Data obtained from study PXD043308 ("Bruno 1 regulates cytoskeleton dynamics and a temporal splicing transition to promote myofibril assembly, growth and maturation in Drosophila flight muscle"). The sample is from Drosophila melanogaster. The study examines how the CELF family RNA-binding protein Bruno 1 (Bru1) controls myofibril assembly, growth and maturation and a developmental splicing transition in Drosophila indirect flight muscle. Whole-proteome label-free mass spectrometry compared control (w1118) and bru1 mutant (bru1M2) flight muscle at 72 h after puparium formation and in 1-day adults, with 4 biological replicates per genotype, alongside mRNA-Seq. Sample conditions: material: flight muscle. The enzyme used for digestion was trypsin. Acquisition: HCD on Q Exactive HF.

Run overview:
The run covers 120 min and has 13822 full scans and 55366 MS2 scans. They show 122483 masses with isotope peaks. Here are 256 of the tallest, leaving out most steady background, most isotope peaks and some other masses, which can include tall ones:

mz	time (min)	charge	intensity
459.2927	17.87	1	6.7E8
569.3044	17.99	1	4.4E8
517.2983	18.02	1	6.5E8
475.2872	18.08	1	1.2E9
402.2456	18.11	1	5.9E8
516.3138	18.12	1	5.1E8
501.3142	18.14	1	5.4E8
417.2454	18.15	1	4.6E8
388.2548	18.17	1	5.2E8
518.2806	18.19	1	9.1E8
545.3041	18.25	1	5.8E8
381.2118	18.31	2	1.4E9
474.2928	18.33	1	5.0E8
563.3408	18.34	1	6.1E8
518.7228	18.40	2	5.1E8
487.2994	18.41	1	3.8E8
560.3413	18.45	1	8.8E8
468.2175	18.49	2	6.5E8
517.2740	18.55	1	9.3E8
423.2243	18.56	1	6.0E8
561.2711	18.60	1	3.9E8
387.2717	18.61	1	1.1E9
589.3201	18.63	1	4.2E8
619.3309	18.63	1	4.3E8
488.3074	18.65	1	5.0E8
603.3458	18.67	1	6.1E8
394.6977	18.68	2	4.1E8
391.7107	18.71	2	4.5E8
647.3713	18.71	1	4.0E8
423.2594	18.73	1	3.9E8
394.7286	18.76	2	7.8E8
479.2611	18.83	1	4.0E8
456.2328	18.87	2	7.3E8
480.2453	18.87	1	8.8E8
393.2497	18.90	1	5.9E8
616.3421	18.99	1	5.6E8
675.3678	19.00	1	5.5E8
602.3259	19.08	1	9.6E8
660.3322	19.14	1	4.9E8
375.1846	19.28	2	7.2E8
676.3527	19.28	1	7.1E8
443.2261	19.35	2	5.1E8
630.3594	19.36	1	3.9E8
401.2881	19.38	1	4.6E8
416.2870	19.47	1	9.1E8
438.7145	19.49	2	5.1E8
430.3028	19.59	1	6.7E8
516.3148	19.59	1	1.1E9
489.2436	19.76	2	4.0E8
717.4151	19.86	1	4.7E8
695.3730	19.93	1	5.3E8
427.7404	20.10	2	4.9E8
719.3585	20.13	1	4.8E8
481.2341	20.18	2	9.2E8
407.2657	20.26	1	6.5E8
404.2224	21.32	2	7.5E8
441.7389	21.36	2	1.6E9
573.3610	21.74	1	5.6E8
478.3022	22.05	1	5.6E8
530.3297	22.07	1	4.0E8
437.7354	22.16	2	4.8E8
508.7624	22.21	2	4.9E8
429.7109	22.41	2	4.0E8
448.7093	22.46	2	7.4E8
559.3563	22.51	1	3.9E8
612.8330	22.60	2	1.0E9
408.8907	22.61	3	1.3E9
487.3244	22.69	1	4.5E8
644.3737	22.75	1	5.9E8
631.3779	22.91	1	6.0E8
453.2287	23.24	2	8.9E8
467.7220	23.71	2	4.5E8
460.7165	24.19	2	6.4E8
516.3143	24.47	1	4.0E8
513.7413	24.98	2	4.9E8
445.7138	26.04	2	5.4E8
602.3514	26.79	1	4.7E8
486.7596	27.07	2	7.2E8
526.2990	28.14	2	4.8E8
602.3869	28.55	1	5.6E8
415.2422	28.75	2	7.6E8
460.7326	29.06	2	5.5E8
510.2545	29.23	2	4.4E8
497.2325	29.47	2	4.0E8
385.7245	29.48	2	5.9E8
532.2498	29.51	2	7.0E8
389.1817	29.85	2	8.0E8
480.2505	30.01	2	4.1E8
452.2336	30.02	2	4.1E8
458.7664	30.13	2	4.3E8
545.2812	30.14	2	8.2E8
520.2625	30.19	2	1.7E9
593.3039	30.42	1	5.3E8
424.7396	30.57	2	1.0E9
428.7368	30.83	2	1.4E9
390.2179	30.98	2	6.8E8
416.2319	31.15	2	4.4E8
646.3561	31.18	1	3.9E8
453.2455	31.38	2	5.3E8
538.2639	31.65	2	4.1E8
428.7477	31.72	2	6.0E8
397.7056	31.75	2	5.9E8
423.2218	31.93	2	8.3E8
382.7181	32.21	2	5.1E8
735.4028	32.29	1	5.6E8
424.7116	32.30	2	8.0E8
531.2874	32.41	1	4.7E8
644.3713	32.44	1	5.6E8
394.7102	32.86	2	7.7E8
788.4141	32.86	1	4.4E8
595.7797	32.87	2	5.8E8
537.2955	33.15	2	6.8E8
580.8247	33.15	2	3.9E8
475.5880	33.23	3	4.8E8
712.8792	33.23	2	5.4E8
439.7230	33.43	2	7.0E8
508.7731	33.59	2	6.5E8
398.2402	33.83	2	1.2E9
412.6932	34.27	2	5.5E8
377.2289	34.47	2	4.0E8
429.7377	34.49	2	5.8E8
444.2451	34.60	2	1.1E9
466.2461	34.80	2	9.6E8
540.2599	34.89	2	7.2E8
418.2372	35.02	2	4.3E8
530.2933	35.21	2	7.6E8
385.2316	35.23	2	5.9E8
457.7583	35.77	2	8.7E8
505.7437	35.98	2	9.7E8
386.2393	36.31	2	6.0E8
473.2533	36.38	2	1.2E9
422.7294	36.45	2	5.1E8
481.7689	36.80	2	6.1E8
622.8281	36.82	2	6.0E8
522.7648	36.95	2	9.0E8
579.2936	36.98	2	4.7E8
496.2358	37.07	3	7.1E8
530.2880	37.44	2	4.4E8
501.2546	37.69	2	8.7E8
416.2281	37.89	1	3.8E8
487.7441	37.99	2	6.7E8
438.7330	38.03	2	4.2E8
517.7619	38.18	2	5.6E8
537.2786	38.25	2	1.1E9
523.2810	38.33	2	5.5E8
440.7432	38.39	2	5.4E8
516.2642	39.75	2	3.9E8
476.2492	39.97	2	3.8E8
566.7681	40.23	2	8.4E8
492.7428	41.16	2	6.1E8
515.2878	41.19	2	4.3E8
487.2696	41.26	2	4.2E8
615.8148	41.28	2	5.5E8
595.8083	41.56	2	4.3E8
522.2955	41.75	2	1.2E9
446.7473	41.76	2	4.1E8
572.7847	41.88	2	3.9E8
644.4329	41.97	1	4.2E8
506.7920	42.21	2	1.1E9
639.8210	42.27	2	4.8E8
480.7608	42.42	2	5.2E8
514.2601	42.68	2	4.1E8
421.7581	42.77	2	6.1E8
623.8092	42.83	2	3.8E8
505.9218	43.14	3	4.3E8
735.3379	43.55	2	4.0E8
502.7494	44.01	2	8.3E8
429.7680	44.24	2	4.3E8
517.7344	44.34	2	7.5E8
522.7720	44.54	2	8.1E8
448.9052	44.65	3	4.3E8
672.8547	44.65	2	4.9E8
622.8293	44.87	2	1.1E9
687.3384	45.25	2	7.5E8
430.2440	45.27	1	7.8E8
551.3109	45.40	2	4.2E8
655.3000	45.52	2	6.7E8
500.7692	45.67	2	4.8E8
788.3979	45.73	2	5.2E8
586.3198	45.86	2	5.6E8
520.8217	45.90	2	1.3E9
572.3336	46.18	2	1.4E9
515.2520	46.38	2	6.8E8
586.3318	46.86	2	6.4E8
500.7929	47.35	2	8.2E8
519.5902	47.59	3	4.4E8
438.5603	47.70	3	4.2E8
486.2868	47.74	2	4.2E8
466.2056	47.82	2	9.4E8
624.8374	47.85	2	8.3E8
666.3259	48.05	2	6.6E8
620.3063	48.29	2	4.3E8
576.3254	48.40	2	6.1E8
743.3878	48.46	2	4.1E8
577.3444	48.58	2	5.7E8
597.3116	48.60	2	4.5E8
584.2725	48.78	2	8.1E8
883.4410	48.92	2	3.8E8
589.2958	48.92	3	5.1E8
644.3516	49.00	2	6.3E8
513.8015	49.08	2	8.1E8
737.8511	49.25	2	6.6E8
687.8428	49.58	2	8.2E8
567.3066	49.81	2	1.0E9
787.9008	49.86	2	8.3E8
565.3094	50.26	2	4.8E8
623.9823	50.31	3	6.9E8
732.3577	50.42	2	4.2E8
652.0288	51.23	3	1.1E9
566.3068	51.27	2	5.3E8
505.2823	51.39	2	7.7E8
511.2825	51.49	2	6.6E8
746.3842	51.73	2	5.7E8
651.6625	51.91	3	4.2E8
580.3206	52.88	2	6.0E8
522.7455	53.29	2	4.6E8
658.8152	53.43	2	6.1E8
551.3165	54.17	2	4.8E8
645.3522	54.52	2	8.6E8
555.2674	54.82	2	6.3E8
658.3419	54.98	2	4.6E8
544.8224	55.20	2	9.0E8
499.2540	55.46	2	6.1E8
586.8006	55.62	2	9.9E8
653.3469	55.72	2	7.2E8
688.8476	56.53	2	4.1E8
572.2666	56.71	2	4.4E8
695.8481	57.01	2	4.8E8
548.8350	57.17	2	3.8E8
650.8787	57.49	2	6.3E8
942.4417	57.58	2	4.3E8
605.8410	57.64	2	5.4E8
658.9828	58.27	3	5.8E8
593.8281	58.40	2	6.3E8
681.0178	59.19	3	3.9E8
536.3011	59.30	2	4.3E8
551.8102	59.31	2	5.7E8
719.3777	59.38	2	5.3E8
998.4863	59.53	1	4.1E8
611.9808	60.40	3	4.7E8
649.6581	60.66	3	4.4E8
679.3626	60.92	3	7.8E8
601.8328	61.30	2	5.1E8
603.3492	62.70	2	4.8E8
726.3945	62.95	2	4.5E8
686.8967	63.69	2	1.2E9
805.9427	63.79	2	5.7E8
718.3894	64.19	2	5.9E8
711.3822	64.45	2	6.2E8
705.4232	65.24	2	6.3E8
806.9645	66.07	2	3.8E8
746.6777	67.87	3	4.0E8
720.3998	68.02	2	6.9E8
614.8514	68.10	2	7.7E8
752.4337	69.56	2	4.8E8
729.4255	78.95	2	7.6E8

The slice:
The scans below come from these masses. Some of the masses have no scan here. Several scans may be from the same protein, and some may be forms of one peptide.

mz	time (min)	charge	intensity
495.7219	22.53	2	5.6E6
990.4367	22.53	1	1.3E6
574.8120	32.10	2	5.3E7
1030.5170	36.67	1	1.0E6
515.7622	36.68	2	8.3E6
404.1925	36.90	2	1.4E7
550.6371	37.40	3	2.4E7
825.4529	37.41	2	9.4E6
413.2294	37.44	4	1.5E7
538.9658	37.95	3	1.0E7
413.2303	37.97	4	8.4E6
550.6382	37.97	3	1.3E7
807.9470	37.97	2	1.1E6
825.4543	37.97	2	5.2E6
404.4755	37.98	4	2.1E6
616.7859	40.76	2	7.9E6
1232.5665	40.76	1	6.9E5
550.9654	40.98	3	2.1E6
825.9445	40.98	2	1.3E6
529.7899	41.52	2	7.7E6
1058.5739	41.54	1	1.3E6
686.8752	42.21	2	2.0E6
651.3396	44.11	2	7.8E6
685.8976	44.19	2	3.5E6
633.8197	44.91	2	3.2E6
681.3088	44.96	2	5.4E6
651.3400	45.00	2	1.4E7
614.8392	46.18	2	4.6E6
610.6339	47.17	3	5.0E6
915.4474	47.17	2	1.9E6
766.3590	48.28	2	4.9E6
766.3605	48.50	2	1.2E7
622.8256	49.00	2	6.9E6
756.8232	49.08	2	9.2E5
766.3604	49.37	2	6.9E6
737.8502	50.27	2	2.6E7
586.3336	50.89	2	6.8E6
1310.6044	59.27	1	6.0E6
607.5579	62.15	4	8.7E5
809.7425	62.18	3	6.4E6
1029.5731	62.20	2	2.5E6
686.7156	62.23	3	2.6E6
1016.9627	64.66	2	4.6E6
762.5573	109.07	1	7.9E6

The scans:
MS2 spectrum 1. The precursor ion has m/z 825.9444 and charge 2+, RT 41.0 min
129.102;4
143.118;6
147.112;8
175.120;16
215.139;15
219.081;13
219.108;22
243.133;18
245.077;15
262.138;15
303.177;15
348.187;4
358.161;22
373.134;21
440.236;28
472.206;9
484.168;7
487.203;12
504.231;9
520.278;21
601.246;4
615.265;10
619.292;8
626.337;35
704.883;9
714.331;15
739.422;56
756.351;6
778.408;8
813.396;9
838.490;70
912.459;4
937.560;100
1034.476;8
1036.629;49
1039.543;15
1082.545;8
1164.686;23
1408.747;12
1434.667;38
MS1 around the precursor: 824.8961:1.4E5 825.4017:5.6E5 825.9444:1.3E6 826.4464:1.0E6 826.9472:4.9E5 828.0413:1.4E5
Putative peptide: LEDEQVVVLK(cm)HQR
Est. probability: 0.75
From: Myosin heavy chain, muscle (Mhc, P05661), if the peptide is right
Annotation: 175.120 (y1+), 215.139 (a2+), 243.133 (b2+), 245.077 (int(ED)), 303.177 (y2+), 358.161 (b3+), 373.134 (int(DEQ)), 440.236 (y3+), 472.206 (int(DEQV)), 487.203 (b4+), 615.265 (b5+), 626.337 (y4+), 704.883 (y11++), 714.331 (b6+), 739.422 (y5+), 813.396 (b7+), 838.490 (y6+), 912.459 (b8+), 937.560 (y7+), 1036.629 (y8+), 1164.686 (y9+), 1408.747 (y11+)

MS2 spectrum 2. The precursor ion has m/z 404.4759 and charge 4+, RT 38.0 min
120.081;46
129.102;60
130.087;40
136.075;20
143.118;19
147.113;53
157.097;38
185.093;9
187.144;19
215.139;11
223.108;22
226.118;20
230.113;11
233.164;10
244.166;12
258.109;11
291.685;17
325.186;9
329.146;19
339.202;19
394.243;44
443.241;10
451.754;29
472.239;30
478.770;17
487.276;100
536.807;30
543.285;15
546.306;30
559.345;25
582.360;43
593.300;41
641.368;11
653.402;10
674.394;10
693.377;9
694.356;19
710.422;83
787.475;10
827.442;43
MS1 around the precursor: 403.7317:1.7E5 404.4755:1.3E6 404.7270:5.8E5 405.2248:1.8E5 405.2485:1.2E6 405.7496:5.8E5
Putative peptide: LTQEAVADLERNKK
Est. probability: 0.99
From: Myosin heavy chain, muscle (Mhc, P05661)
Annotation: 129.102 (y1-H2O+), 130.087 (y1-NH3+), 147.113 (y1+), 187.144 (a2+), 215.139 (b2+), 325.186 (y8+++), 329.146 (int(QEA)), 394.243 (y6++), 443.241 (y7-NH3++), 451.754 (y7++), 472.239 (b4+), 487.276 (y8++), 536.807 (y9++), 543.285 (b5+), 674.394 (y5+), 787.475 (y6+)

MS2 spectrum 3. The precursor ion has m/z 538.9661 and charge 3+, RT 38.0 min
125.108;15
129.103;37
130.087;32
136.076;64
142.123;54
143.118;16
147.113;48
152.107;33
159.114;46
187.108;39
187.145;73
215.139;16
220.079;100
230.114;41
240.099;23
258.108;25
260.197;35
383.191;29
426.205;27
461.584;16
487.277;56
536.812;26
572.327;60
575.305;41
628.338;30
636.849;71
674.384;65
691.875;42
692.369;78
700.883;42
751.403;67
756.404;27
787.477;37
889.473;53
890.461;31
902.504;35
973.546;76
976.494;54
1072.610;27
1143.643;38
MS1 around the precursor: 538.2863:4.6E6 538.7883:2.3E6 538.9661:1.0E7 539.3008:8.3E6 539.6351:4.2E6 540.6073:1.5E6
Same neutral mass as scan 2, in a different charge state and at about the same time. The peaks in common include scan 2's b2+, y1+, y5+, y6+, y8++ and y9++.
Putative peptide: LTQEAVADLERNKK
Est. probability: 0.99
From: Myosin heavy chain, muscle (Mhc, P05661)
Annotation: 129.103 (y1-H2O+), 130.087 (y1-NH3+), 147.113 (y1+), 187.145 (a2+), 215.139 (b2+), 230.114 (int(TQ)), 240.099 (int(QE-H2O)), 258.108 (int(QE)), 487.277 (y8++), 536.812 (y9++), 572.327 (y10++), 628.338 (y11-NH3++), 636.849 (y11++), 674.384 (y5+), 691.875 (y12-H2O++), 692.369 (y12-NH3++), 700.883 (y12++), 751.403 (y13++), 787.477 (y6+), 902.504 (y7+), 973.546 (y8+), 1072.610 (y9+), 1143.643 (y10+)

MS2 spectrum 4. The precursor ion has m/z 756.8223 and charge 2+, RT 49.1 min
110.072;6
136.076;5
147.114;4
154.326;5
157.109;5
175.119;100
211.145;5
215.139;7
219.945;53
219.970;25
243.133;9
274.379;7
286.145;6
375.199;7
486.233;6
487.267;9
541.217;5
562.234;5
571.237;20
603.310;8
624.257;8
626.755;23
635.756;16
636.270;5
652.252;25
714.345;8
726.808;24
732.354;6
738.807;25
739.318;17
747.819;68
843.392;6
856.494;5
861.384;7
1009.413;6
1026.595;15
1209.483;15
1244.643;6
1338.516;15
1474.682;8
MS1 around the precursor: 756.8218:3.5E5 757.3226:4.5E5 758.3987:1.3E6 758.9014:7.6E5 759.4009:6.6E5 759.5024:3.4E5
Putative peptide: IEELEEEVEAER with a calcium ion in place of two protons (+37.947 Da); the site is not settled
Est. probability: 0.90
From: Myosin heavy chain, muscle (Mhc, P05661)
Annotation: 157.109 (y1-H2O+), 175.119 (y1+), 215.139 (a2+), 243.133 (b2+), 375.199 (y3+), 486.233 (y4-H2O+), 603.310 (y5+), 624.257 (a5+), 626.755 (y10-H2O++), 635.756 (y10++), 652.252 (b5+), 714.345 (y6-H2O+), 732.354 (y6+), 747.819 (parent-H2O++), 843.392 (y7-H2O+), 861.384 (y7+), 1009.413 (b8+), 1209.483 (b10+), 1338.516 (b11+)

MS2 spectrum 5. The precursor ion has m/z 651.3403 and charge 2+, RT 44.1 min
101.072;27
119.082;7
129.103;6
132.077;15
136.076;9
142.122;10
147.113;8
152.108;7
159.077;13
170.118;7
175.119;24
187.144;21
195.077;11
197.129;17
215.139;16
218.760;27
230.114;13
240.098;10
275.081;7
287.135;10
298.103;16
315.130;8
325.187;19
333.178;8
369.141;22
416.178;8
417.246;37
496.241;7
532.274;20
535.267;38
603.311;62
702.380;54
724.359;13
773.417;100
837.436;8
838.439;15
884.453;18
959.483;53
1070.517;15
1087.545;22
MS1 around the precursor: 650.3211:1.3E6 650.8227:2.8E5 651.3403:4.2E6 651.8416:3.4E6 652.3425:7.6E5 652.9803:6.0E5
Putative peptide: LTQE(cam)AVADLER
Est. probability: 0.90
From: Myosin heavy chain, muscle (Mhc, P05661)
Annotation: 101.072 (immonium Q), 175.119 (y1+), 187.144 (a2+), 197.129 (b2-H2O+), 215.139 (b2+), 230.114 (int(TQ)), 287.135 (y2-NH3+), 315.130 (int(QE(cam))), 325.187 (b3-H2O+), 416.178 (int(TQE(cam))), 417.246 (y3+), 532.274 (y4+), 535.267 (y9-H2O++), 603.311 (y5+), 702.380 (y6+), 773.417 (y7+), 959.483 (y8+), 1070.517 (y9-NH3+), 1087.545 (y9+)

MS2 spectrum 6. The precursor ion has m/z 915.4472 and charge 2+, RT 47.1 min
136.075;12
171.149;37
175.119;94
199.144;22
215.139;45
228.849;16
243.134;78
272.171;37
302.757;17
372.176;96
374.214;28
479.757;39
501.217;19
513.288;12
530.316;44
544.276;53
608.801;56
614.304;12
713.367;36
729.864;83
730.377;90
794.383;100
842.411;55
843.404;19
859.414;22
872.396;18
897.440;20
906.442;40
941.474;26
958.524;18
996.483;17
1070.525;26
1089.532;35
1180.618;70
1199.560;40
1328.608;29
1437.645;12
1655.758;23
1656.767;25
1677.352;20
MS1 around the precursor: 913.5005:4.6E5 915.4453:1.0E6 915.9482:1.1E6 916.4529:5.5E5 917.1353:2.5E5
Against scan 4, the neutral mass is about 317.25 Da heavier. Shared peaks include scan 4's b2+ and y1+. Moved by the same mass, divided by the ion's charge: that scan's b11+ to 1655.758 (b14+ here), y10++ to 794.383 (y13++ here).
Putative peptide: IEELEEEVEAERQAR
Est. probability: 0.99
From: Myosin heavy chain, muscle (Mhc, P05661)
Annotation: 175.119 (y1+), 215.139 (a2+), 243.134 (b2+), 372.176 (b3+), 374.214 (y3+), 479.757 (y8++), 501.217 (int(EELE)), 513.288 (y4-NH3+), 530.316 (y4+), 544.276 (y9++), 608.801 (y10++), 614.304 (b5+), 713.367 (y6-NH3+), 729.864 (y12++), 794.383 (y13++), 842.411 (y7-NH3+), 872.396 (b7+), 906.442 (parent-H2O++), 941.474 (y8-NH3+), 1070.525 (y9-NH3+), 1199.560 (y10-NH3+), 1328.608 (y11-NH3+), 1655.758 (b14+), 1656.767 (b14+ 13C)

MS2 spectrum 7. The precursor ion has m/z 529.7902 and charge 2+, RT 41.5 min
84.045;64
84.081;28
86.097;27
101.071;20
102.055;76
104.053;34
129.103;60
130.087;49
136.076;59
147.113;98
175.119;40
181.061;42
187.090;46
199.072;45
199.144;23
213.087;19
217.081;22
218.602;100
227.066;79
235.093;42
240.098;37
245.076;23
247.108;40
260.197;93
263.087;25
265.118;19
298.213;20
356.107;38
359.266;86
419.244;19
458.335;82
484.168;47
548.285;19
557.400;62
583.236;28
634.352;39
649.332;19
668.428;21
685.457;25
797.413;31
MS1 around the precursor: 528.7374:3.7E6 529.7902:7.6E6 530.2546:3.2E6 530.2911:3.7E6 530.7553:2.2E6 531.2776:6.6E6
Putative peptide: EDEQVVVLK
Est. probability: 0.99
From: Myosin heavy chain, muscle (Mhc, P05661)
Annotation: 84.045 (immonium E-H2O), 84.081 (immonium K-NH3), 86.097 (immonium L/I), 101.071 (immonium Q), 102.055 (a1+), 129.103 (y1-H2O+), 130.087 (y1-NH3+), 147.113 (y1+), 199.144 (int(VV)), 217.081 (a2+), 227.066 (b2-H2O+), 245.076 (b2+), 260.197 (y2+), 298.213 (int(VVV)), 356.107 (b3-H2O+), 359.266 (y3+), 458.335 (y4+), 484.168 (b4-H2O+), 557.400 (y5+), 583.236 (b5-H2O+), 668.428 (y6-NH3+), 685.457 (y6+)

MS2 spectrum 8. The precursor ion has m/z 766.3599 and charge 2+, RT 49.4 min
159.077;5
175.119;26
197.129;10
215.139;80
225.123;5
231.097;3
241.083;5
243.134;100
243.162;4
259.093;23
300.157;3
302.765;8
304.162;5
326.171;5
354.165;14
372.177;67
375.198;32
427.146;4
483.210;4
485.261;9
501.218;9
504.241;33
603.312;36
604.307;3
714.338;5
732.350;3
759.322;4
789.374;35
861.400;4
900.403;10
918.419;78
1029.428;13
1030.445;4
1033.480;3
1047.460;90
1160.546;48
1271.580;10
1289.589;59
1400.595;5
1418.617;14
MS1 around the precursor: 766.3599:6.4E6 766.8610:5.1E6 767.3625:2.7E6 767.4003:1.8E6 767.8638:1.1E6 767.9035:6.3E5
Putative peptide: IEELEEE(cam)VEAER
Est. probability: 0.40
Runners-up: IEELEE(cam)EVEAER (0.30)
From: Myosin heavy chain, muscle (Mhc, P05661), if the peptide is right
Annotation (first sequence): 175.119 (y1+), 215.139 (a2+), 225.123 (b2-H2O+), 231.097 (int(EE-CO)), 241.083 (int(EE-H2O)), 243.134 (b2+), 259.093 (int(EE)), 300.157 (int(VEA)), 304.162 (y2+), 354.165 (b3-H2O+), 372.177 (b3+), 375.198 (y3+), 485.261 (b4+), 501.218 (int(EELE)), 504.241 (y4+), 603.312 (y5+), 789.374 (y6+), 900.403 (y7-H2O+), 918.419 (y7+), 1047.460 (y8+), 1160.546 (y9+), 1271.580 (y10-H2O+), 1289.589 (y10+), 1418.617 (y11+)

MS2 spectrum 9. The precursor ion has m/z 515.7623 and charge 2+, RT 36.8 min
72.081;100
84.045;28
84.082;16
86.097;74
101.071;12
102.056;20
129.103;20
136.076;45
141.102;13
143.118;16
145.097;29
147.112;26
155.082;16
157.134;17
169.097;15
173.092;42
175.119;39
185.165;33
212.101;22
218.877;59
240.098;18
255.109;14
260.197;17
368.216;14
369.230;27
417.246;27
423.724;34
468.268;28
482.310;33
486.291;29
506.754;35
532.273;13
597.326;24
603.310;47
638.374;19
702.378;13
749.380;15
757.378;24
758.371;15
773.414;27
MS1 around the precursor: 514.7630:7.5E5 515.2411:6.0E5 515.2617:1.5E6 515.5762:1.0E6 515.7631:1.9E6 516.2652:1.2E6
Relative to scan 5, the neutral mass is about 271.16 Da lighter. The peaks in common include that scan's y1+, y3+, y4+, y5+, y6+ and y7+.
Putative peptide: QEAVADLER
Est. probability: 0.99
From: Myosin heavy chain, muscle (Mhc, P05661)
Annotation: 72.081 (immonium V), 84.045 (immonium E-H2O), 86.097 (immonium L/I), 101.071 (a1+), 102.056 (immonium E), 175.119 (y1+), 240.098 (b2-H2O+), 417.246 (y3+), 506.754 (parent-H2O++), 532.273 (y4+), 603.310 (y5+), 702.378 (y6+), 773.414 (y7+)

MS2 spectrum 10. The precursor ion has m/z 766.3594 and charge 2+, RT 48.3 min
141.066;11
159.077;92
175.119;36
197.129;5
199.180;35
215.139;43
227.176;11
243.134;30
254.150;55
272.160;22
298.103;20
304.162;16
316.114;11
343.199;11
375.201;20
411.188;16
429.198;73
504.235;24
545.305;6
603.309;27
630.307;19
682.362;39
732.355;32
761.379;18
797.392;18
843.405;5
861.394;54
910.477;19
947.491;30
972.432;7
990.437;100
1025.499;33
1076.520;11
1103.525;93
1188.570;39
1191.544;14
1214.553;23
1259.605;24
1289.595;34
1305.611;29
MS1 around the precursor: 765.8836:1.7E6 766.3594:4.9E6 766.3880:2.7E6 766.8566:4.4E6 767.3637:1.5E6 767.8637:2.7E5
Compared with scan 4, the neutral mass is about 19.07 Da heavier. Shared peaks include that scan's b2+, y1+, y3+, y5+, y6+ and y7+.
Putative peptide: IEE(cam)LEEEVEAER
Est. probability: 0.90
From: Myosin heavy chain, muscle (Mhc, P05661)
Annotation: 175.119 (y1+), 215.139 (a2+), 243.134 (b2+), 298.103 (int(EE(cam)-H2O)), 304.162 (y2+), 316.114 (int(EE(cam))), 375.201 (y3+), 411.188 (b3-H2O+), 429.198 (b3+), 603.309 (y5+), 732.355 (y6+), 861.394 (y7+), 972.432 (y8-H2O+), 990.437 (y8+), 1103.525 (y9+), 1289.595 (y10+)

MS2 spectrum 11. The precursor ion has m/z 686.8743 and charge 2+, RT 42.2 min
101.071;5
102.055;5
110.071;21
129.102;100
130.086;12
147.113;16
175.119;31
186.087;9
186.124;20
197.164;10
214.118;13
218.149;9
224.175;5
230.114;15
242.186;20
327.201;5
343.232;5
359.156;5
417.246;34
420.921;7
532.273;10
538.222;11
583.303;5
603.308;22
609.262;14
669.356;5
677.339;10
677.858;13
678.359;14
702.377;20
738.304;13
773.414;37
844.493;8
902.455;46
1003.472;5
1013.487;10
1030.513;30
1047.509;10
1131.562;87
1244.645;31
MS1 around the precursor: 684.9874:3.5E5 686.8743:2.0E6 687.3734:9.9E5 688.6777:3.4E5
Relative to scan 5, the neutral mass is about 71.07 Da heavier. Recurring here: scan 5's y1+, y3+, y4+, y5+, y6+ and y7+.
Putative peptide: KLTQEAVADLER
Est. probability: 0.99
From: Myosin heavy chain, muscle (Mhc, P05661)
Annotation: 101.071 (immonium Q), 102.055 (immonium E), 175.119 (y1+), 224.175 (b2-H2O+), 230.114 (int(TQ)), 242.186 (b2+), 343.232 (b3+), 359.156 (int(TQE)), 417.246 (y3+), 532.273 (y4+), 583.303 (b5-NH3+), 603.308 (y5+), 678.359 (parent-NH3++), 702.377 (y6+), 773.414 (y7+), 902.455 (y8+), 1013.487 (y9-NH3+), 1030.513 (y9+), 1131.562 (y10+), 1244.645 (y11+)

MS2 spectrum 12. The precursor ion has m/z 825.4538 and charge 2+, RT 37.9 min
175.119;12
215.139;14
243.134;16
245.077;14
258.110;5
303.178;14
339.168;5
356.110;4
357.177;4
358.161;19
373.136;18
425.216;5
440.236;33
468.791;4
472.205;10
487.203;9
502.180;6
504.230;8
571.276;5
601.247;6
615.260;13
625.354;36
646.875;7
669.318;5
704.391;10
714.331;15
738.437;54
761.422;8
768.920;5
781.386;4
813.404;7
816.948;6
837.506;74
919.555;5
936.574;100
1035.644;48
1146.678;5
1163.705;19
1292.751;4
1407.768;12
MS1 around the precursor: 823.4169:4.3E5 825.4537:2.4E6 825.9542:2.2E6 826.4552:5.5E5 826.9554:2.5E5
Putative peptide: LEDEQVVVLK(cam)HQR
Est. probability: 0.75
From: Myosin heavy chain, muscle (Mhc, P05661), if the peptide is right
Annotation: 175.119 (y1+), 215.139 (a2+), 243.134 (b2+), 245.077 (int(ED)), 258.110 (int(EQ)), 303.178 (y2+), 339.168 (int(EQV-H2O)), 357.177 (int(EQV)), 358.161 (b3+), 373.136 (int(DEQ)), 440.236 (y3+), 468.791 (y7++), 472.205 (int(DEQV)), 487.203 (b4+), 502.180 (int(EDEQ)), 615.260 (b5+), 625.354 (y4+), 646.875 (y10++), 704.391 (y11++), 714.331 (b6+), 738.437 (y5+), 813.404 (b7+), 837.506 (y6+), 919.555 (y7-NH3+), 936.574 (y7+), 1035.644 (y8+), 1146.678 (y9-NH3+), 1163.705 (y9+), 1292.751 (y10+), 1407.768 (y11+)

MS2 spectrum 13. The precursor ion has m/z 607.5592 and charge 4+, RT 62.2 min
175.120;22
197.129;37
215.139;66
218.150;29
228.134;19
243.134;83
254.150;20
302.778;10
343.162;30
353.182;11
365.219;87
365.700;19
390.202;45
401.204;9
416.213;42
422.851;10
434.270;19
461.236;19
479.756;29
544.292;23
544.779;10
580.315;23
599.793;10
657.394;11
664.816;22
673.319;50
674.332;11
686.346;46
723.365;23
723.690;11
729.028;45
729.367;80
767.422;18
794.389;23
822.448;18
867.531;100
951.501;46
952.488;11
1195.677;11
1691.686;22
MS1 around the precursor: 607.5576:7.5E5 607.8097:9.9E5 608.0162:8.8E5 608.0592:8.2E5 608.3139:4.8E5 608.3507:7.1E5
Compared with scan 6, the neutral mass is about 597.33 Da heavier. The peaks in common include scan 6's y1+, y8++ and y13++.
Putative peptide: ELQARIEELEEEVEAERQAR
Est. probability: 0.90
From: Myosin heavy chain, muscle (Mhc, P05661)
Annotation: 175.120 (y1+), 215.139 (a2+), 243.134 (b2+), 353.182 (b3-H2O+), 365.700 (y6++), 479.756 (y8++), 580.315 (b5-H2O+), 599.793 (y10-H2O++), 673.319 (y11++), 686.346 (y17+++), 729.028 (y18+++), 729.367 (y18+++ 13C), 794.389 (y13++), 822.448 (b7-H2O+)
Likely also present: GTIEIINDVPILKPGDK (3+, m/z 608.02): 401.204 (b4+), 416.213 (y4+), 657.394 (y6+), 867.531 (y8+)

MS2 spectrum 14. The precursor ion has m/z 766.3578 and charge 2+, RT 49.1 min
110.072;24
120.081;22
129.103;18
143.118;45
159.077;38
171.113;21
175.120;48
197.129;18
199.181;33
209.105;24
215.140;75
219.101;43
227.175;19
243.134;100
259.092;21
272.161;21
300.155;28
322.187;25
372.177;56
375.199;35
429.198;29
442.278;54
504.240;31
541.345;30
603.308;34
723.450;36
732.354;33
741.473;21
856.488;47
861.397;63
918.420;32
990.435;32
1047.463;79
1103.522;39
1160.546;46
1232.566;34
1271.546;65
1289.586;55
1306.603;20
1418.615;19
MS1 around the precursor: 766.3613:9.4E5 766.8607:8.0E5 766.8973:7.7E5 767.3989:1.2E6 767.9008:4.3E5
Putative peptide: IEELE(cam)EEVEAER
Est. probability: 0.50
Runners-up: IEELEE(cam)EVEAER (0.15); IEE(cam)LEEEVEAER (0.05)
From: Myosin heavy chain, muscle (Mhc, P05661), if the peptide is right
Annotation (first sequence): 175.120 (y1+), 215.140 (a2+), 243.134 (b2+), 259.092 (int(EE)), 272.161 (int(LE(cam)-CO)), 300.155 (int(LE(cam))), 372.177 (b3+), 375.199 (y3+), 429.198 (int(ELE(cam))), 504.240 (y4+), 603.308 (y5+), 732.354 (y6+), 861.397 (y7+), 1047.463 (y8+), 1160.546 (y9+), 1289.586 (y10+), 1418.615 (y11+)

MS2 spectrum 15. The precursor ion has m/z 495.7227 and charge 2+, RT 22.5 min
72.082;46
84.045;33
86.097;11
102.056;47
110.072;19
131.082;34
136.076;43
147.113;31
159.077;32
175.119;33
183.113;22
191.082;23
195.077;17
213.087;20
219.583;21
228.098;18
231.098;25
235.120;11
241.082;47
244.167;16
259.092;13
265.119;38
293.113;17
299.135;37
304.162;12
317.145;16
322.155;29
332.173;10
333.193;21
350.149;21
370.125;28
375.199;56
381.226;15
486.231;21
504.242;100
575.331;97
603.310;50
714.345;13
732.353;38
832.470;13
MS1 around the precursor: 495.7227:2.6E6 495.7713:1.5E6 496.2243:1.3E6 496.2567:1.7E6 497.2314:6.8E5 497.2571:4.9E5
Relative to scan 10, this peptide measures about 541.27 Da lighter. The peaks in common include scan 10's y1+, y2+, y3+, y5+ and y6+.
Putative peptide: EEEVEAER
Est. probability: 0.99
From: Myosin heavy chain, muscle (Mhc, P05661)
Annotation: 72.082 (immonium V), 84.045 (immonium E-H2O), 102.056 (a1+), 175.119 (y1+), 231.098 (a2+), 241.082 (b2-H2O+), 259.092 (b2+), 304.162 (y2+), 370.125 (b3-H2O+), 375.199 (y3+), 486.231 (y4-H2O+), 504.242 (y4+), 603.310 (y5+), 714.345 (y6-H2O+), 732.353 (y6+)

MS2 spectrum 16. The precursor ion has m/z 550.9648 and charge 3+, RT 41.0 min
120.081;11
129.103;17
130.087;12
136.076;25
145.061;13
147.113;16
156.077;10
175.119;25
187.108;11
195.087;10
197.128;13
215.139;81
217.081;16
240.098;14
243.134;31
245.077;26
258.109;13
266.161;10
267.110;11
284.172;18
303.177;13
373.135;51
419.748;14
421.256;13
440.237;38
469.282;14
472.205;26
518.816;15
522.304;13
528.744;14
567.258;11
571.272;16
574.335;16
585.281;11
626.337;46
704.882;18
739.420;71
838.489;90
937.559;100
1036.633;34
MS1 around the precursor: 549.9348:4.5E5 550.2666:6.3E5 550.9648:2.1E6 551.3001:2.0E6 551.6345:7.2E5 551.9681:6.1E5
Putative peptide: LEDEQVVVLK(cm)HQR
Est. probability: 0.75
From: Myosin heavy chain, muscle (Mhc, P05661), if the peptide is right
Annotation: 175.119 (y1+), 215.139 (a2+), 217.081 (int(ED-CO)), 240.098 (int(EQ-H2O)), 243.134 (b2+), 245.077 (int(ED)), 258.109 (int(EQ)), 303.177 (y2+), 373.135 (int(DEQ)), 419.748 (y6++), 440.237 (y3+), 469.282 (y7++), 472.205 (int(DEQV)), 518.816 (y8++), 574.335 (y9-NH3++), 626.337 (y4+), 704.882 (y11++), 739.420 (y5+), 838.489 (y6+), 937.559 (y7+), 1036.633 (y8+)

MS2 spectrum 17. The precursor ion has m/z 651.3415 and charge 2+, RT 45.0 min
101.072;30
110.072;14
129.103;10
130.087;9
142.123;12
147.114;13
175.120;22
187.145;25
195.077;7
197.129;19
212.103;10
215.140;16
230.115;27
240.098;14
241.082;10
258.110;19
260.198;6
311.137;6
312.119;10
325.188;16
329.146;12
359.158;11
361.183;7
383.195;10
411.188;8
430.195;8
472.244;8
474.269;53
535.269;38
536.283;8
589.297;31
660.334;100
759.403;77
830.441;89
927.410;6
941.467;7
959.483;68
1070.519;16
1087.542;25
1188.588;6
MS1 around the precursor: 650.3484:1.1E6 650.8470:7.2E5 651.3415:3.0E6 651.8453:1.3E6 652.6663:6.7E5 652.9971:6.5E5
The same precursor as scan 5. A modification may sit on another residue here, which would move the fragments between the two sites. The peaks in common include that scan's b2+, y1+, y8+ and y9+.
Putative peptide: LTQEAVADLE(cam)R
Est. probability: 0.90
From: Myosin heavy chain, muscle (Mhc, P05661)
Annotation: 101.072 (immonium Q), 175.120 (y1+), 187.145 (a2+), 197.129 (b2-H2O+), 212.103 (int(TQ-H2O)), 215.140 (b2+), 230.115 (int(TQ)), 240.098 (int(QE-H2O)), 258.110 (int(QE)), 311.137 (int(QEA-H2O)), 325.188 (b3-H2O+), 329.146 (int(QEA)), 359.158 (int(TQE)), 361.183 (y2+), 430.195 (int(TQEA)), 472.244 (b4+), 474.269 (y3+), 535.269 (y9-H2O++), 589.297 (y4+), 660.334 (y5+), 759.403 (y6+), 830.441 (y7+), 941.467 (y8-H2O+), 959.483 (y8+), 1070.519 (y9-NH3+), 1087.542 (y9+), 1188.588 (y10+)

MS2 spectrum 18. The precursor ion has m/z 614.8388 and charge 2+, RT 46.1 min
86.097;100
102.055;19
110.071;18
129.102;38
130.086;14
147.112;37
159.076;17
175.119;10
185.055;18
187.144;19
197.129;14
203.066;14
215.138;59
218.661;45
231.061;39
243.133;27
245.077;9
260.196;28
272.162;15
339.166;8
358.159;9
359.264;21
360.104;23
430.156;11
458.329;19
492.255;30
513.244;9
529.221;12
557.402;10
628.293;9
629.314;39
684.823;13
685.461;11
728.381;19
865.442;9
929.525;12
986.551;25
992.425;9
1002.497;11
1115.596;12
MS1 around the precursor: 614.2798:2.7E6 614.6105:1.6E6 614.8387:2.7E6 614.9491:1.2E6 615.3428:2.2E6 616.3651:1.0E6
Relative to scan 7, this peptide measures about 170.10 Da heavier. Recurring here: that scan's y1+, y2+, y3+, y4+, y5+ and y6+.
Putative peptide: LEDE(cam)QVVVLK
Est. probability: 0.90
From: Myosin heavy chain, muscle (Mhc, P05661)
Annotation: 86.097 (immonium L/I), 102.055 (immonium E), 129.102 (y1-H2O+), 130.086 (y1-NH3+), 147.112 (y1+), 215.138 (a2+), 243.133 (b2+), 245.077 (int(ED)), 260.196 (y2+), 358.159 (b3+), 359.264 (y3+), 430.156 (int(DE(cam)Q)), 458.329 (y4+), 529.221 (int(DE(cam)QV)), 557.402 (y5+), 685.461 (y6+), 986.551 (y8+), 1115.596 (y9+)

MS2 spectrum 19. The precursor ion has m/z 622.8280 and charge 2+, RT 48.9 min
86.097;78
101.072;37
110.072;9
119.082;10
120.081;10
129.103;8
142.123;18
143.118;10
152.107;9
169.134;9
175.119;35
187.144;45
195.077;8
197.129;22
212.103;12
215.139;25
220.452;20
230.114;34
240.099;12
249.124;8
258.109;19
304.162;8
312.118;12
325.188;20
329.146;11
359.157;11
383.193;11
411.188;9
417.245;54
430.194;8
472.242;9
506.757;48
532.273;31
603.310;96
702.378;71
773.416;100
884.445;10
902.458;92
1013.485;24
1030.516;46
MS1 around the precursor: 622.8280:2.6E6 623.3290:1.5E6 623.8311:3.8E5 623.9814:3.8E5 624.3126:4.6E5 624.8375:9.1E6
Compared with scan 5, this peptide measures about 57.02 Da lighter. Shared peaks include that scan's b2+, y1+, y3+, y4+, y5+, y6+ and y7+. Moved by the same mass: that scan's y8+ to 902.458, y9+ to 1030.516.
Putative peptide: LTQEAVADLER
Est. probability: 0.99
From: Myosin heavy chain, muscle (Mhc, P05661)
Annotation: 86.097 (immonium L/I), 101.072 (immonium Q), 175.119 (y1+), 187.144 (a2+), 197.129 (b2-H2O+), 212.103 (int(TQ-H2O)), 215.139 (b2+), 230.114 (int(TQ)), 240.099 (int(QE-H2O)), 258.109 (int(QE)), 304.162 (y2+), 325.188 (b3-H2O+), 329.146 (int(QEA)), 359.157 (int(TQE)), 417.245 (y3+), 430.194 (int(TQEA)), 472.242 (b4+), 506.757 (y9-H2O++), 532.273 (y4+), 603.310 (y5+), 702.378 (y6+), 773.416 (y7+), 884.445 (y8-H2O+), 902.458 (y8+), 1013.485 (y9-NH3+), 1030.516 (y9+)

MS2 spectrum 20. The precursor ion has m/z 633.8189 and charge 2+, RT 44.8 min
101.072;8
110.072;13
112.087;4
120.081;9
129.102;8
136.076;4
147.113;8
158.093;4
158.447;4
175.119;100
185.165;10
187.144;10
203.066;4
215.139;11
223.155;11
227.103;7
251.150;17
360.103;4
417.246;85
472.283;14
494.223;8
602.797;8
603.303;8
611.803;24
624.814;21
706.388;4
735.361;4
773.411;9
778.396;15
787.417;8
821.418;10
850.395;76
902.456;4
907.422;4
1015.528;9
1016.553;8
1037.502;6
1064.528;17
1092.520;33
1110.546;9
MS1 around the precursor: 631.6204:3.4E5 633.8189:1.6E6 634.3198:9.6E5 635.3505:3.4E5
Against scan 19, this peptide measures about 21.98 Da heavier. Shared peaks include scan 19's b2+, y1+, y3+ and y7+. Moved by the same mass: scan 19's b4+ to 494.223.
Putative peptide: LTQEAVADLER and a sodium ion in place of a proton (+21.982 Da), position not fixed by the fragments
Est. probability: 0.90
From: Myosin heavy chain, muscle (Mhc, P05661)
Annotation: 101.072 (immonium Q), 112.087 (immonium R-NH3), 158.093 (y1-NH3+), 175.119 (y1+), 187.144 (a2+), 215.139 (b2+), 417.246 (y3+), 494.223 (b4+), 624.814 (parent-H2O++), 735.361 (b7+), 773.411 (y7+), 850.395 (b8+), 907.422 (y8-NH3+), 1064.528 (a10+), 1092.520 (b10+)

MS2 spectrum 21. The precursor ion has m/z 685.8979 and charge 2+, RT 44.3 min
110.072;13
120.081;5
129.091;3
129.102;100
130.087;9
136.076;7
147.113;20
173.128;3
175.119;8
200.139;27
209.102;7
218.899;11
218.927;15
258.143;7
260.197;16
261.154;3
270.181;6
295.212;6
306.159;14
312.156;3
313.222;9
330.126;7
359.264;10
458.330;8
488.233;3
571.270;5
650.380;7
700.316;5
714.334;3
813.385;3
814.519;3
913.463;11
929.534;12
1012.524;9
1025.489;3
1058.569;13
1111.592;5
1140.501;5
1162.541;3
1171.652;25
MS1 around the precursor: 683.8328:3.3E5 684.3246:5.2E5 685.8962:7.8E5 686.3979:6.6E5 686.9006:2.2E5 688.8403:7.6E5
Against scan 18, this peptide measures about 142.12 Da heavier. Recurring here: scan 18's y1+, y2+, y3+ and y4+.
Putative peptide: AKLEDEQVVVLK
Est. probability: 0.99
From: Myosin heavy chain, muscle (Mhc, P05661)
Annotation: 129.102 (y1-H2O+), 130.087 (y1-NH3+), 147.113 (y1+), 200.139 (b2+), 260.197 (y2+), 295.212 (b3-H2O+), 313.222 (b3+), 359.264 (y3+), 458.330 (y4+), 650.380 (y11++), 913.463 (b8+), 929.534 (y8+), 1012.524 (b9+), 1058.569 (y9+), 1111.592 (b10+), 1171.652 (y10+)

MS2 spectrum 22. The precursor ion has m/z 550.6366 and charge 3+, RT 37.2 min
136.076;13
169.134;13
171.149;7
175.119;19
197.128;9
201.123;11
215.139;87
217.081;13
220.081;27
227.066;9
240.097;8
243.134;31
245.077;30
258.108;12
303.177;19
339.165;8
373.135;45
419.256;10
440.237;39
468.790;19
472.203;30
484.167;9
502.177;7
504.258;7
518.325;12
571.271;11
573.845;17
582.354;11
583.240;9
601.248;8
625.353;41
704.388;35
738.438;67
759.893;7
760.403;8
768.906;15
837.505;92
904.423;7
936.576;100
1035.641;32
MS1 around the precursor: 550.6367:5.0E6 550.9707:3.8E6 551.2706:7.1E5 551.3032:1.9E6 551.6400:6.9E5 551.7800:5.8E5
Putative peptide: LEDEQVVVLK(cam)HQR
Est. probability: 0.90
From: Myosin heavy chain, muscle (Mhc, P05661)
Annotation: 175.119 (y1+), 215.139 (a2+), 217.081 (int(ED-CO)), 227.066 (int(ED-H2O)), 240.097 (int(EQ-H2O)), 243.134 (b2+), 245.077 (int(ED)), 258.108 (int(EQ)), 303.177 (y2+), 373.135 (int(DEQ)), 419.256 (y6++), 440.237 (y3+), 468.790 (y7++), 472.203 (int(DEQV)), 502.177 (int(EDEQ)), 518.325 (y8++), 573.845 (y9-NH3++), 582.354 (y9++), 625.353 (y4+), 704.388 (y11++), 738.438 (y5+), 760.403 (y12-NH3++), 768.906 (y12++), 837.505 (y6+), 936.576 (y7+), 1035.641 (y8+)

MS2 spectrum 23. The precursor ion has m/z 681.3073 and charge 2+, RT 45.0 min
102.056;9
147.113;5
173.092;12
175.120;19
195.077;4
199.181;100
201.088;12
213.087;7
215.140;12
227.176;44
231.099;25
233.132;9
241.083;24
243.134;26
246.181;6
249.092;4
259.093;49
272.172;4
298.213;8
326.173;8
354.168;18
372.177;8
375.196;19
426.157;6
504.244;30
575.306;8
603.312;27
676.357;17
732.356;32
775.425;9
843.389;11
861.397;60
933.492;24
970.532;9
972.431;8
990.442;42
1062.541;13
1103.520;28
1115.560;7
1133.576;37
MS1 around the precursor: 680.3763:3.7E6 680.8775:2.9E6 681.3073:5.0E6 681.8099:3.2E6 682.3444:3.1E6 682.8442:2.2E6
Compared with scan 10, the neutral mass is about 170.10 Da lighter. Shared peaks include that scan's y1+, y3+, y5+, y6+, y7+, y8+ and y9+. Shifted by that mass: scan 10's b3+ to 259.093 (b2+ here).
Putative peptide: EELEEEVEAER
Est. probability: 0.99
From: Myosin heavy chain, muscle (Mhc, P05661)
Annotation: 102.056 (a1+), 173.092 (int(EA-CO)), 175.120 (y1+), 201.088 (int(EA)), 215.140 (int(EL-CO)), 231.099 (a2+), 241.083 (b2-H2O+), 243.134 (int(EL)), 259.093 (b2+), 354.168 (b3-H2O+), 372.177 (b3+), 375.196 (y3+), 504.244 (y4+), 603.312 (y5+), 732.356 (y6+), 843.389 (y7-H2O+), 861.397 (y7+), 972.431 (y8-H2O+), 990.442 (y8+), 1103.520 (y9+)

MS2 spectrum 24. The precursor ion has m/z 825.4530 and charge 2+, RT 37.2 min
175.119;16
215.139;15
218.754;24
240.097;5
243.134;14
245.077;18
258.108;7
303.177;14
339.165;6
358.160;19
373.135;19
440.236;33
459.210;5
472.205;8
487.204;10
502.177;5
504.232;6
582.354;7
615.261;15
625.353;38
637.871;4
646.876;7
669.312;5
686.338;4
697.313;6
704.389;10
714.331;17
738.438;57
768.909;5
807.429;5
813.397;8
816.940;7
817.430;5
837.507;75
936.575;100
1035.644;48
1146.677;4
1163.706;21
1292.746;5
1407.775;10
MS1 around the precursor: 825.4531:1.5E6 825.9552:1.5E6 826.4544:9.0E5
Same neutral mass as scan 22, in a different charge state and at about the same time. Shared peaks include scan 22's y4+, y5+, y6+, y7+, y8+, y9++, y11++ and y12++.
Putative peptide: LEDEQVVVLK(cam)HQR
Est. probability: 0.75
From: Myosin heavy chain, muscle (Mhc, P05661), if the peptide is right
Annotation: 175.119 (y1+), 215.139 (a2+), 240.097 (int(EQ-H2O)), 243.134 (b2+), 245.077 (int(ED)), 258.108 (int(EQ)), 303.177 (y2+), 358.160 (b3+), 373.135 (int(DEQ)), 440.236 (y3+), 459.210 (a4+), 472.205 (int(DEQV)), 487.204 (b4+), 502.177 (int(EDEQ)), 582.354 (y9++), 615.261 (b5+), 625.353 (y4+), 637.871 (y10-H2O++), 646.876 (y10++), 686.338 (a6+), 704.389 (y11++), 714.331 (b6+), 738.438 (y5+), 768.909 (y12++), 813.397 (b7+), 816.940 (parent-NH3++), 837.507 (y6+), 936.575 (y7+), 1035.644 (y8+), 1146.677 (y9-NH3+), 1163.706 (y9+), 1292.746 (y10+), 1407.775 (y11+)

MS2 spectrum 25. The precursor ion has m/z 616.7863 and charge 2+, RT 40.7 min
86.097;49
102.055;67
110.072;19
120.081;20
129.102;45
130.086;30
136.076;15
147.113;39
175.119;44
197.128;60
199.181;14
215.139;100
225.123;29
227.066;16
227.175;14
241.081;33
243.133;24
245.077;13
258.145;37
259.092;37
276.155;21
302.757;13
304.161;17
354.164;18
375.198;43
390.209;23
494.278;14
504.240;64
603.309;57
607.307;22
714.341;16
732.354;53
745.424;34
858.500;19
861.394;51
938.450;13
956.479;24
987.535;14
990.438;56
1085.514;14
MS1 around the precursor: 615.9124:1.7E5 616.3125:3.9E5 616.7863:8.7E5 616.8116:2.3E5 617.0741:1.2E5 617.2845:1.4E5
Relative to scan 23, the neutral mass is about 129.04 Da lighter. Recurring here: that scan's y1+, y3+, y4+, y5+, y6+, y7+ and y8+. Moved by the same mass: that scan's b3+ to 243.133 (b2+ here).
Putative peptide: ELEEEVEAER
Est. probability: 0.99
From: Myosin heavy chain, muscle (Mhc, P05661)
Annotation: 86.097 (immonium L/I), 102.055 (a1+), 175.119 (y1+), 215.139 (a2+), 225.123 (b2-H2O+), 241.081 (int(EE-H2O)), 243.133 (b2+), 259.092 (int(EE)), 304.161 (y2+), 354.164 (b3-H2O+), 375.198 (y3+), 504.240 (y4+), 603.309 (y5+), 714.341 (y6-H2O+), 732.354 (y6+), 861.394 (y7+), 990.438 (y8+), 1085.514 (y9-H2O+)

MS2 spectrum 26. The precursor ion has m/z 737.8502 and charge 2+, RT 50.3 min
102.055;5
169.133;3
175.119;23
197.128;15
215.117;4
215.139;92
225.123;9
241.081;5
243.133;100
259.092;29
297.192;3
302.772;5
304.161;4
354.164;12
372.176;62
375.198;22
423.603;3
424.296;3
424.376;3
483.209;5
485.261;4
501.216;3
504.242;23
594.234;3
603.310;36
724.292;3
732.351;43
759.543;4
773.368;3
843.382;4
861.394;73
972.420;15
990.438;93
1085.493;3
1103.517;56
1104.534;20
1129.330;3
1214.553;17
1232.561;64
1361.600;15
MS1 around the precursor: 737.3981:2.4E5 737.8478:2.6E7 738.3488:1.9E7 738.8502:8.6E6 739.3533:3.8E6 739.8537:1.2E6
Relative to scan 10, the neutral mass is about 57.02 Da lighter. Recurring here: scan 10's y1+, y2+, y3+, y5+, y6+, y7+, y8+ and y9+. Shifted by that mass: scan 10's b3+ to 372.176, y10+ to 1232.561.
Putative peptide: IEELEEEVEAER
Est. probability: 0.99
From: Myosin heavy chain, muscle (Mhc, P05661)
Annotation: 102.055 (immonium E), 175.119 (y1+), 215.139 (a2+), 225.123 (b2-H2O+), 241.081 (int(EE-H2O)), 243.133 (b2+), 259.092 (int(EE)), 304.161 (y2+), 354.164 (b3-H2O+), 372.176 (b3+), 375.198 (y3+), 485.261 (b4+), 501.216 (int(EELE)), 504.242 (y4+), 603.310 (y5+), 732.351 (y6+), 843.382 (y7-H2O+), 861.394 (y7+), 972.420 (y8-H2O+), 990.438 (y8+), 1103.517 (y9+), 1214.553 (y10-H2O+), 1232.561 (y10+), 1361.600 (y11+)

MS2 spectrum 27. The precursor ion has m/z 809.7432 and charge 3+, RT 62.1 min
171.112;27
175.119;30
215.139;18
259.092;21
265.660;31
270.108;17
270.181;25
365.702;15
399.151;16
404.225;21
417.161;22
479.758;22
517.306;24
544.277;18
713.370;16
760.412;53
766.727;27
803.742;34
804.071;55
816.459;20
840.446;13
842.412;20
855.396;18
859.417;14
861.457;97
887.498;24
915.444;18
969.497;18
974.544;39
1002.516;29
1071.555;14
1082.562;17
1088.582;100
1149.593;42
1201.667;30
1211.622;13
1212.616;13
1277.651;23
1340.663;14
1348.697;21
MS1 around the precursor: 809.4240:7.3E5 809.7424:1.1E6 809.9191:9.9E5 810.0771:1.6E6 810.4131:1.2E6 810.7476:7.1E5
The same neutral mass as scan 13, in a different charge state and at about the same time. Shared peaks include scan 13's y1+, y6++ and y8++.
Putative peptide: ELQARIEELEEEVEAERQAR
Est. probability: 0.99
From: Myosin heavy chain, muscle (Mhc, P05661)
Annotation: 175.119 (y1+), 215.139 (a2+), 265.660 (y4++), 365.702 (y6++), 479.758 (y8++), 544.277 (y9++), 713.370 (y6-NH3+), 766.727 (y19+++), 803.742 (parent-H2O+++), 804.071 (parent-NH3+++), 840.446 (b7+), 842.412 (y7-NH3+), 915.444 (y15++), 969.497 (b8+), 1149.593 (y19++), 1211.622 (b10+), 1212.616 (b10+ 13C), 1340.663 (b11+)
Likely also present: AVVAQFDAGELITQR (2+, m/z 809.43): 171.112 (b2+), 270.181 (b3+), 404.225 (y3+), 517.306 (y4+), 816.459 (y7+), 887.498 (y8+), 1002.516 (y9+), 1277.651 (y11+)

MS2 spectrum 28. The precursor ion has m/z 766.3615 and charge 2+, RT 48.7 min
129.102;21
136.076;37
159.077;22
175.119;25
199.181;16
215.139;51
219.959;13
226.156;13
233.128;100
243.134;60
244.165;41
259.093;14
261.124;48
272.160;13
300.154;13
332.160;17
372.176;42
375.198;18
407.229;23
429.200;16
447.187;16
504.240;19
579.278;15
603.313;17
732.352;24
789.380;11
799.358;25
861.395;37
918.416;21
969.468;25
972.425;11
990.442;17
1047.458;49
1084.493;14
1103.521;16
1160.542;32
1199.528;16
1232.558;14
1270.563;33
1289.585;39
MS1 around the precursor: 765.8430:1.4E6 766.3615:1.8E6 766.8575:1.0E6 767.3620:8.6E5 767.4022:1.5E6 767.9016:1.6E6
Putative peptide: unidentified

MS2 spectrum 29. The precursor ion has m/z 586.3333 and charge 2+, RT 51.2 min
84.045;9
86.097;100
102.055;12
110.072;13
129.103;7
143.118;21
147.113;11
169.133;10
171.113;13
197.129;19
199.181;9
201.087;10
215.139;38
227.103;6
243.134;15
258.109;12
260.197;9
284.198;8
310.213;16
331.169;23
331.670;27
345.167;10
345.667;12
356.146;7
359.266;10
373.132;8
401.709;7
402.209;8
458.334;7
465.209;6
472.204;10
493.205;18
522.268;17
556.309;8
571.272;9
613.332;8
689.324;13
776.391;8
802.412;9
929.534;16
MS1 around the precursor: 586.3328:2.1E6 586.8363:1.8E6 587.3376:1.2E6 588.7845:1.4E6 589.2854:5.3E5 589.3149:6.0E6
Compared with scan 18, the neutral mass is about 57.01 Da lighter. The peaks in common include that scan's b2+, y1+, y2+, y3+ and y4+. Moved by the same mass: that scan's y8+ to 929.534.
Putative peptide: LEDEQVVVLK
Est. probability: 0.99
From: Myosin heavy chain, muscle (Mhc, P05661)
Annotation: 84.045 (immonium E-H2O), 86.097 (immonium L/I), 102.055 (immonium E), 129.103 (y1-H2O+), 147.113 (y1+), 215.139 (a2+), 243.134 (b2+), 260.197 (y2+), 359.266 (y3+), 458.334 (y4+), 472.204 (int(DEQV)), 929.534 (y8+)

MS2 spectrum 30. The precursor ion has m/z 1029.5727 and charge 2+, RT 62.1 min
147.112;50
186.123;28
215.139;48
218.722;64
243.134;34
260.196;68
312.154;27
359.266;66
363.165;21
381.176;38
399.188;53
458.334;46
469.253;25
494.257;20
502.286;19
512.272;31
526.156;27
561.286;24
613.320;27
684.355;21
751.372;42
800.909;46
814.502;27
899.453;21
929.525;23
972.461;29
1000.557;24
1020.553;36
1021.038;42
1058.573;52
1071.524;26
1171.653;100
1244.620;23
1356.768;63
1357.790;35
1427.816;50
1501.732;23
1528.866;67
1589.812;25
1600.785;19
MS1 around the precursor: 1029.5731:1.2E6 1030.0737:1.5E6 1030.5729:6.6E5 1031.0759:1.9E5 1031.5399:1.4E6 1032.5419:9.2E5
Relative to scan 21, the neutral mass is about 687.35 Da heavier. Shared peaks include that scan's y1+, y2+, y3+, y4+, y8+, y9+ and y10+. Shifted by that mass: that scan's b3+ to 1000.557 (b9+ here), b8+ to 1600.785 (b14+ here).
Putative peptide: ELSSITAK(cam)LEDEQVVVLK
Est. probability: 0.90
From: Myosin heavy chain, muscle (Mhc, P05661)
Annotation: 147.112 (y1+), 215.139 (a2+), 243.134 (b2+), 260.196 (y2+), 312.154 (b3-H2O+), 359.266 (y3+), 399.188 (b4-H2O+), 458.334 (y4+), 512.272 (b5-H2O+), 613.320 (b6-H2O+), 684.355 (b7-H2O+), 751.372 (b13++), 800.909 (b14++), 814.502 (y7+), 929.525 (y8+), 1000.557 (b9+), 1020.553 (parent-H2O++), 1058.573 (y9+), 1171.653 (y10+), 1244.620 (b11+), 1356.768 (y11+), 1427.816 (y12+), 1501.732 (b13+), 1528.866 (y13+), 1600.785 (b14+)

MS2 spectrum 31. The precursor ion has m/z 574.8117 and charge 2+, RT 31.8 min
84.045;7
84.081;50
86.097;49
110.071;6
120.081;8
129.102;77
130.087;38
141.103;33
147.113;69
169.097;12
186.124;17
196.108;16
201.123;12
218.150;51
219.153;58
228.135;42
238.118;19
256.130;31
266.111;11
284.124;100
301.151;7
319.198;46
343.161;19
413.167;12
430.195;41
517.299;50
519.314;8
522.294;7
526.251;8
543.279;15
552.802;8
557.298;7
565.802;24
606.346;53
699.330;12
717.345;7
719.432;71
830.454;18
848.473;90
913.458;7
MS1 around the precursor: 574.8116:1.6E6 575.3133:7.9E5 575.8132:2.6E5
Putative peptide: DK(cam)ELSSITAK
Est. probability: 0.60
Runners-up: (cam)-DKELSSITAK (0.15)
From: Myosin heavy chain, muscle (Mhc, P05661), if the peptide is right
Annotation (first sequence): 84.045 (immonium E-H2O), 84.081 (immonium K-NH3), 86.097 (immonium L/I), 129.102 (y1-H2O+), 130.087 (y1-NH3+), 147.113 (y1+), 201.123 (y2-NH3+), 218.150 (y2+), 284.124 (b2-NH3+), 301.151 (b2+), 319.198 (y3+), 413.167 (b3-NH3+), 430.195 (b3+), 517.299 (y9++), 519.314 (y5+), 526.251 (b4-NH3+), 543.279 (b4+), 565.802 (parent-H2O++), 606.346 (y6+), 699.330 (b6-H2O+), 717.345 (b6+), 719.432 (y7+), 848.473 (y8+), 913.458 (b8-H2O+)

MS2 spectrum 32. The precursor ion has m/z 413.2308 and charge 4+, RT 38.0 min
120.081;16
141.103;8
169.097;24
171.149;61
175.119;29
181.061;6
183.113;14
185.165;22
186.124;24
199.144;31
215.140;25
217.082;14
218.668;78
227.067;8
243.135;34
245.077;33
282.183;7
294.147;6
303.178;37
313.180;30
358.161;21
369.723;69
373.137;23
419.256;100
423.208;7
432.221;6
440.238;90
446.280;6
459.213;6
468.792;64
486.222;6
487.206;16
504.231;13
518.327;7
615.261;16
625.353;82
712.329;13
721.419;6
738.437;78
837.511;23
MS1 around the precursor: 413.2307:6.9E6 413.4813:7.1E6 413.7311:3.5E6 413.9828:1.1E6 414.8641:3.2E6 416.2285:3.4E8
Same neutral mass as scan 22, at another charge. Recurring here: scan 22's y2+, y3+, y4+, y5+, y6+, y6++, y7++ and y8++.
Putative peptide: LEDEQVVVLK(cam)HQR
Est. probability: 0.90
From: Myosin heavy chain, muscle (Mhc, P05661)
Annotation: 171.149 (int(VV-CO)), 175.119 (y1+), 199.144 (int(VV)), 215.140 (a2+), 217.082 (int(ED-CO)), 227.067 (int(ED-H2O)), 243.135 (b2+), 245.077 (int(ED)), 303.178 (y2+), 313.180 (y4++), 358.161 (b3+), 369.723 (y5++), 373.137 (int(DEQ)), 419.256 (y6++), 423.208 (y3-NH3+), 440.238 (y3+), 468.792 (y7++), 487.206 (b4+), 518.327 (y8++), 615.261 (b5+), 625.353 (y4+), 738.437 (y5+), 837.511 (y6+)

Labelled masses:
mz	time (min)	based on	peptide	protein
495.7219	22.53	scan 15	EEEVEAER	Mhc
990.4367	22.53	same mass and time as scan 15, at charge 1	EEEVEAER	Mhc
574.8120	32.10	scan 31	DK(cam)ELSSITAK (uncertain)	Mhc, if the peptide is right
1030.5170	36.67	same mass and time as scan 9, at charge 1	QEAVADLER	Mhc
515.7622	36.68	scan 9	QEAVADLER	Mhc
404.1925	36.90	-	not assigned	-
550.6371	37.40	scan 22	LEDEQVVVLK(cam)HQR	Mhc
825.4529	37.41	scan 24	LEDEQVVVLK(cam)HQR (uncertain)	Mhc, if the peptide is right
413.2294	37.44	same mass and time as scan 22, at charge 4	LEDEQVVVLK(cam)HQR	Mhc
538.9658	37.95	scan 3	LTQEAVADLERNKK	Mhc
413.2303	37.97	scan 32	LEDEQVVVLK(cam)HQR	Mhc
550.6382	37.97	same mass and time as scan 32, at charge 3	LEDEQVVVLK(cam)HQR	Mhc
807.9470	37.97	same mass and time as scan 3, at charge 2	LTQEAVADLERNKK	Mhc
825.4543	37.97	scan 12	LEDEQVVVLK(cam)HQR (uncertain)	Mhc, if the peptide is right
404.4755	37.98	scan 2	LTQEAVADLERNKK	Mhc
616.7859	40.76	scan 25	ELEEEVEAER	Mhc
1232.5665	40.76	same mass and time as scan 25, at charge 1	ELEEEVEAER	Mhc
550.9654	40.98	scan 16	LEDEQVVVLK(cm)HQR (uncertain)	Mhc, if the peptide is right
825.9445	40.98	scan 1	LEDEQVVVLK(cm)HQR (uncertain)	Mhc, if the peptide is right
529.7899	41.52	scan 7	EDEQVVVLK	Mhc
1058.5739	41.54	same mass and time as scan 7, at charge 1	EDEQVVVLK	Mhc
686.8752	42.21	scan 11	KLTQEAVADLER	Mhc
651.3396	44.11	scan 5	LTQE(cam)AVADLER	Mhc
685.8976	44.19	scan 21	AKLEDEQVVVLK	Mhc
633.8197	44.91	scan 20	LTQEAVADLER with a sodium ion in place of a proton (+21.982 Da) (unlocalised)	Mhc
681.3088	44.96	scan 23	EELEEEVEAER	Mhc
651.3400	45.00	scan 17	LTQEAVADLE(cam)R	Mhc
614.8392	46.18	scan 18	LEDE(cam)QVVVLK	Mhc
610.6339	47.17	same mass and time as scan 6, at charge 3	IEELEEEVEAERQAR	Mhc
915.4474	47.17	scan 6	IEELEEEVEAERQAR	Mhc
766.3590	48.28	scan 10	IEE(cam)LEEEVEAER	Mhc
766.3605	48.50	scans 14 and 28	IEELE(cam)EEVEAER (only a guess)	Mhc, if the peptide is right
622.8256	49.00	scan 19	LTQEAVADLER	Mhc
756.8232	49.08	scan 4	IEELEEEVEAER with a calcium ion in place of two protons (+37.947 Da); the site is not settled	Mhc
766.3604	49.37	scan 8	IEELEEE(cam)VEAER (only a guess)	Mhc, if the peptide is right
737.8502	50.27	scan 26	IEELEEEVEAER	Mhc
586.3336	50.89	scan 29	LEDEQVVVLK	Mhc
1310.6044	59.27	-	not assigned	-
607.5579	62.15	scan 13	ELQARIEELEEEVEAERQAR	Mhc
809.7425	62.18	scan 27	ELQARIEELEEEVEAERQAR	Mhc
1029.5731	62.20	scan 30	ELSSITAK(cam)LEDEQVVVLK	Mhc
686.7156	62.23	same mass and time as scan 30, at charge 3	ELSSITAK(cam)LEDEQVVVLK	Mhc
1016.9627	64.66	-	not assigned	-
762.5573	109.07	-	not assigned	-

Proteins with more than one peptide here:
- Scans 2, 3, 4, 5, 6, 7, 9, 10, 11, 13, 15, 17, 18, 19, 20, 21, 22, 23, 25, 26, 27, 29, 30 and 32: 15 peptides of Myosin heavy chain, muscle (Mhc, P05661). These scans cover residues 1059-1073, 1085-1105 and 1109-1128 of its 1962 residues. Scans 1, 8, 12, 14, 16, 24 and 31 may belong here too.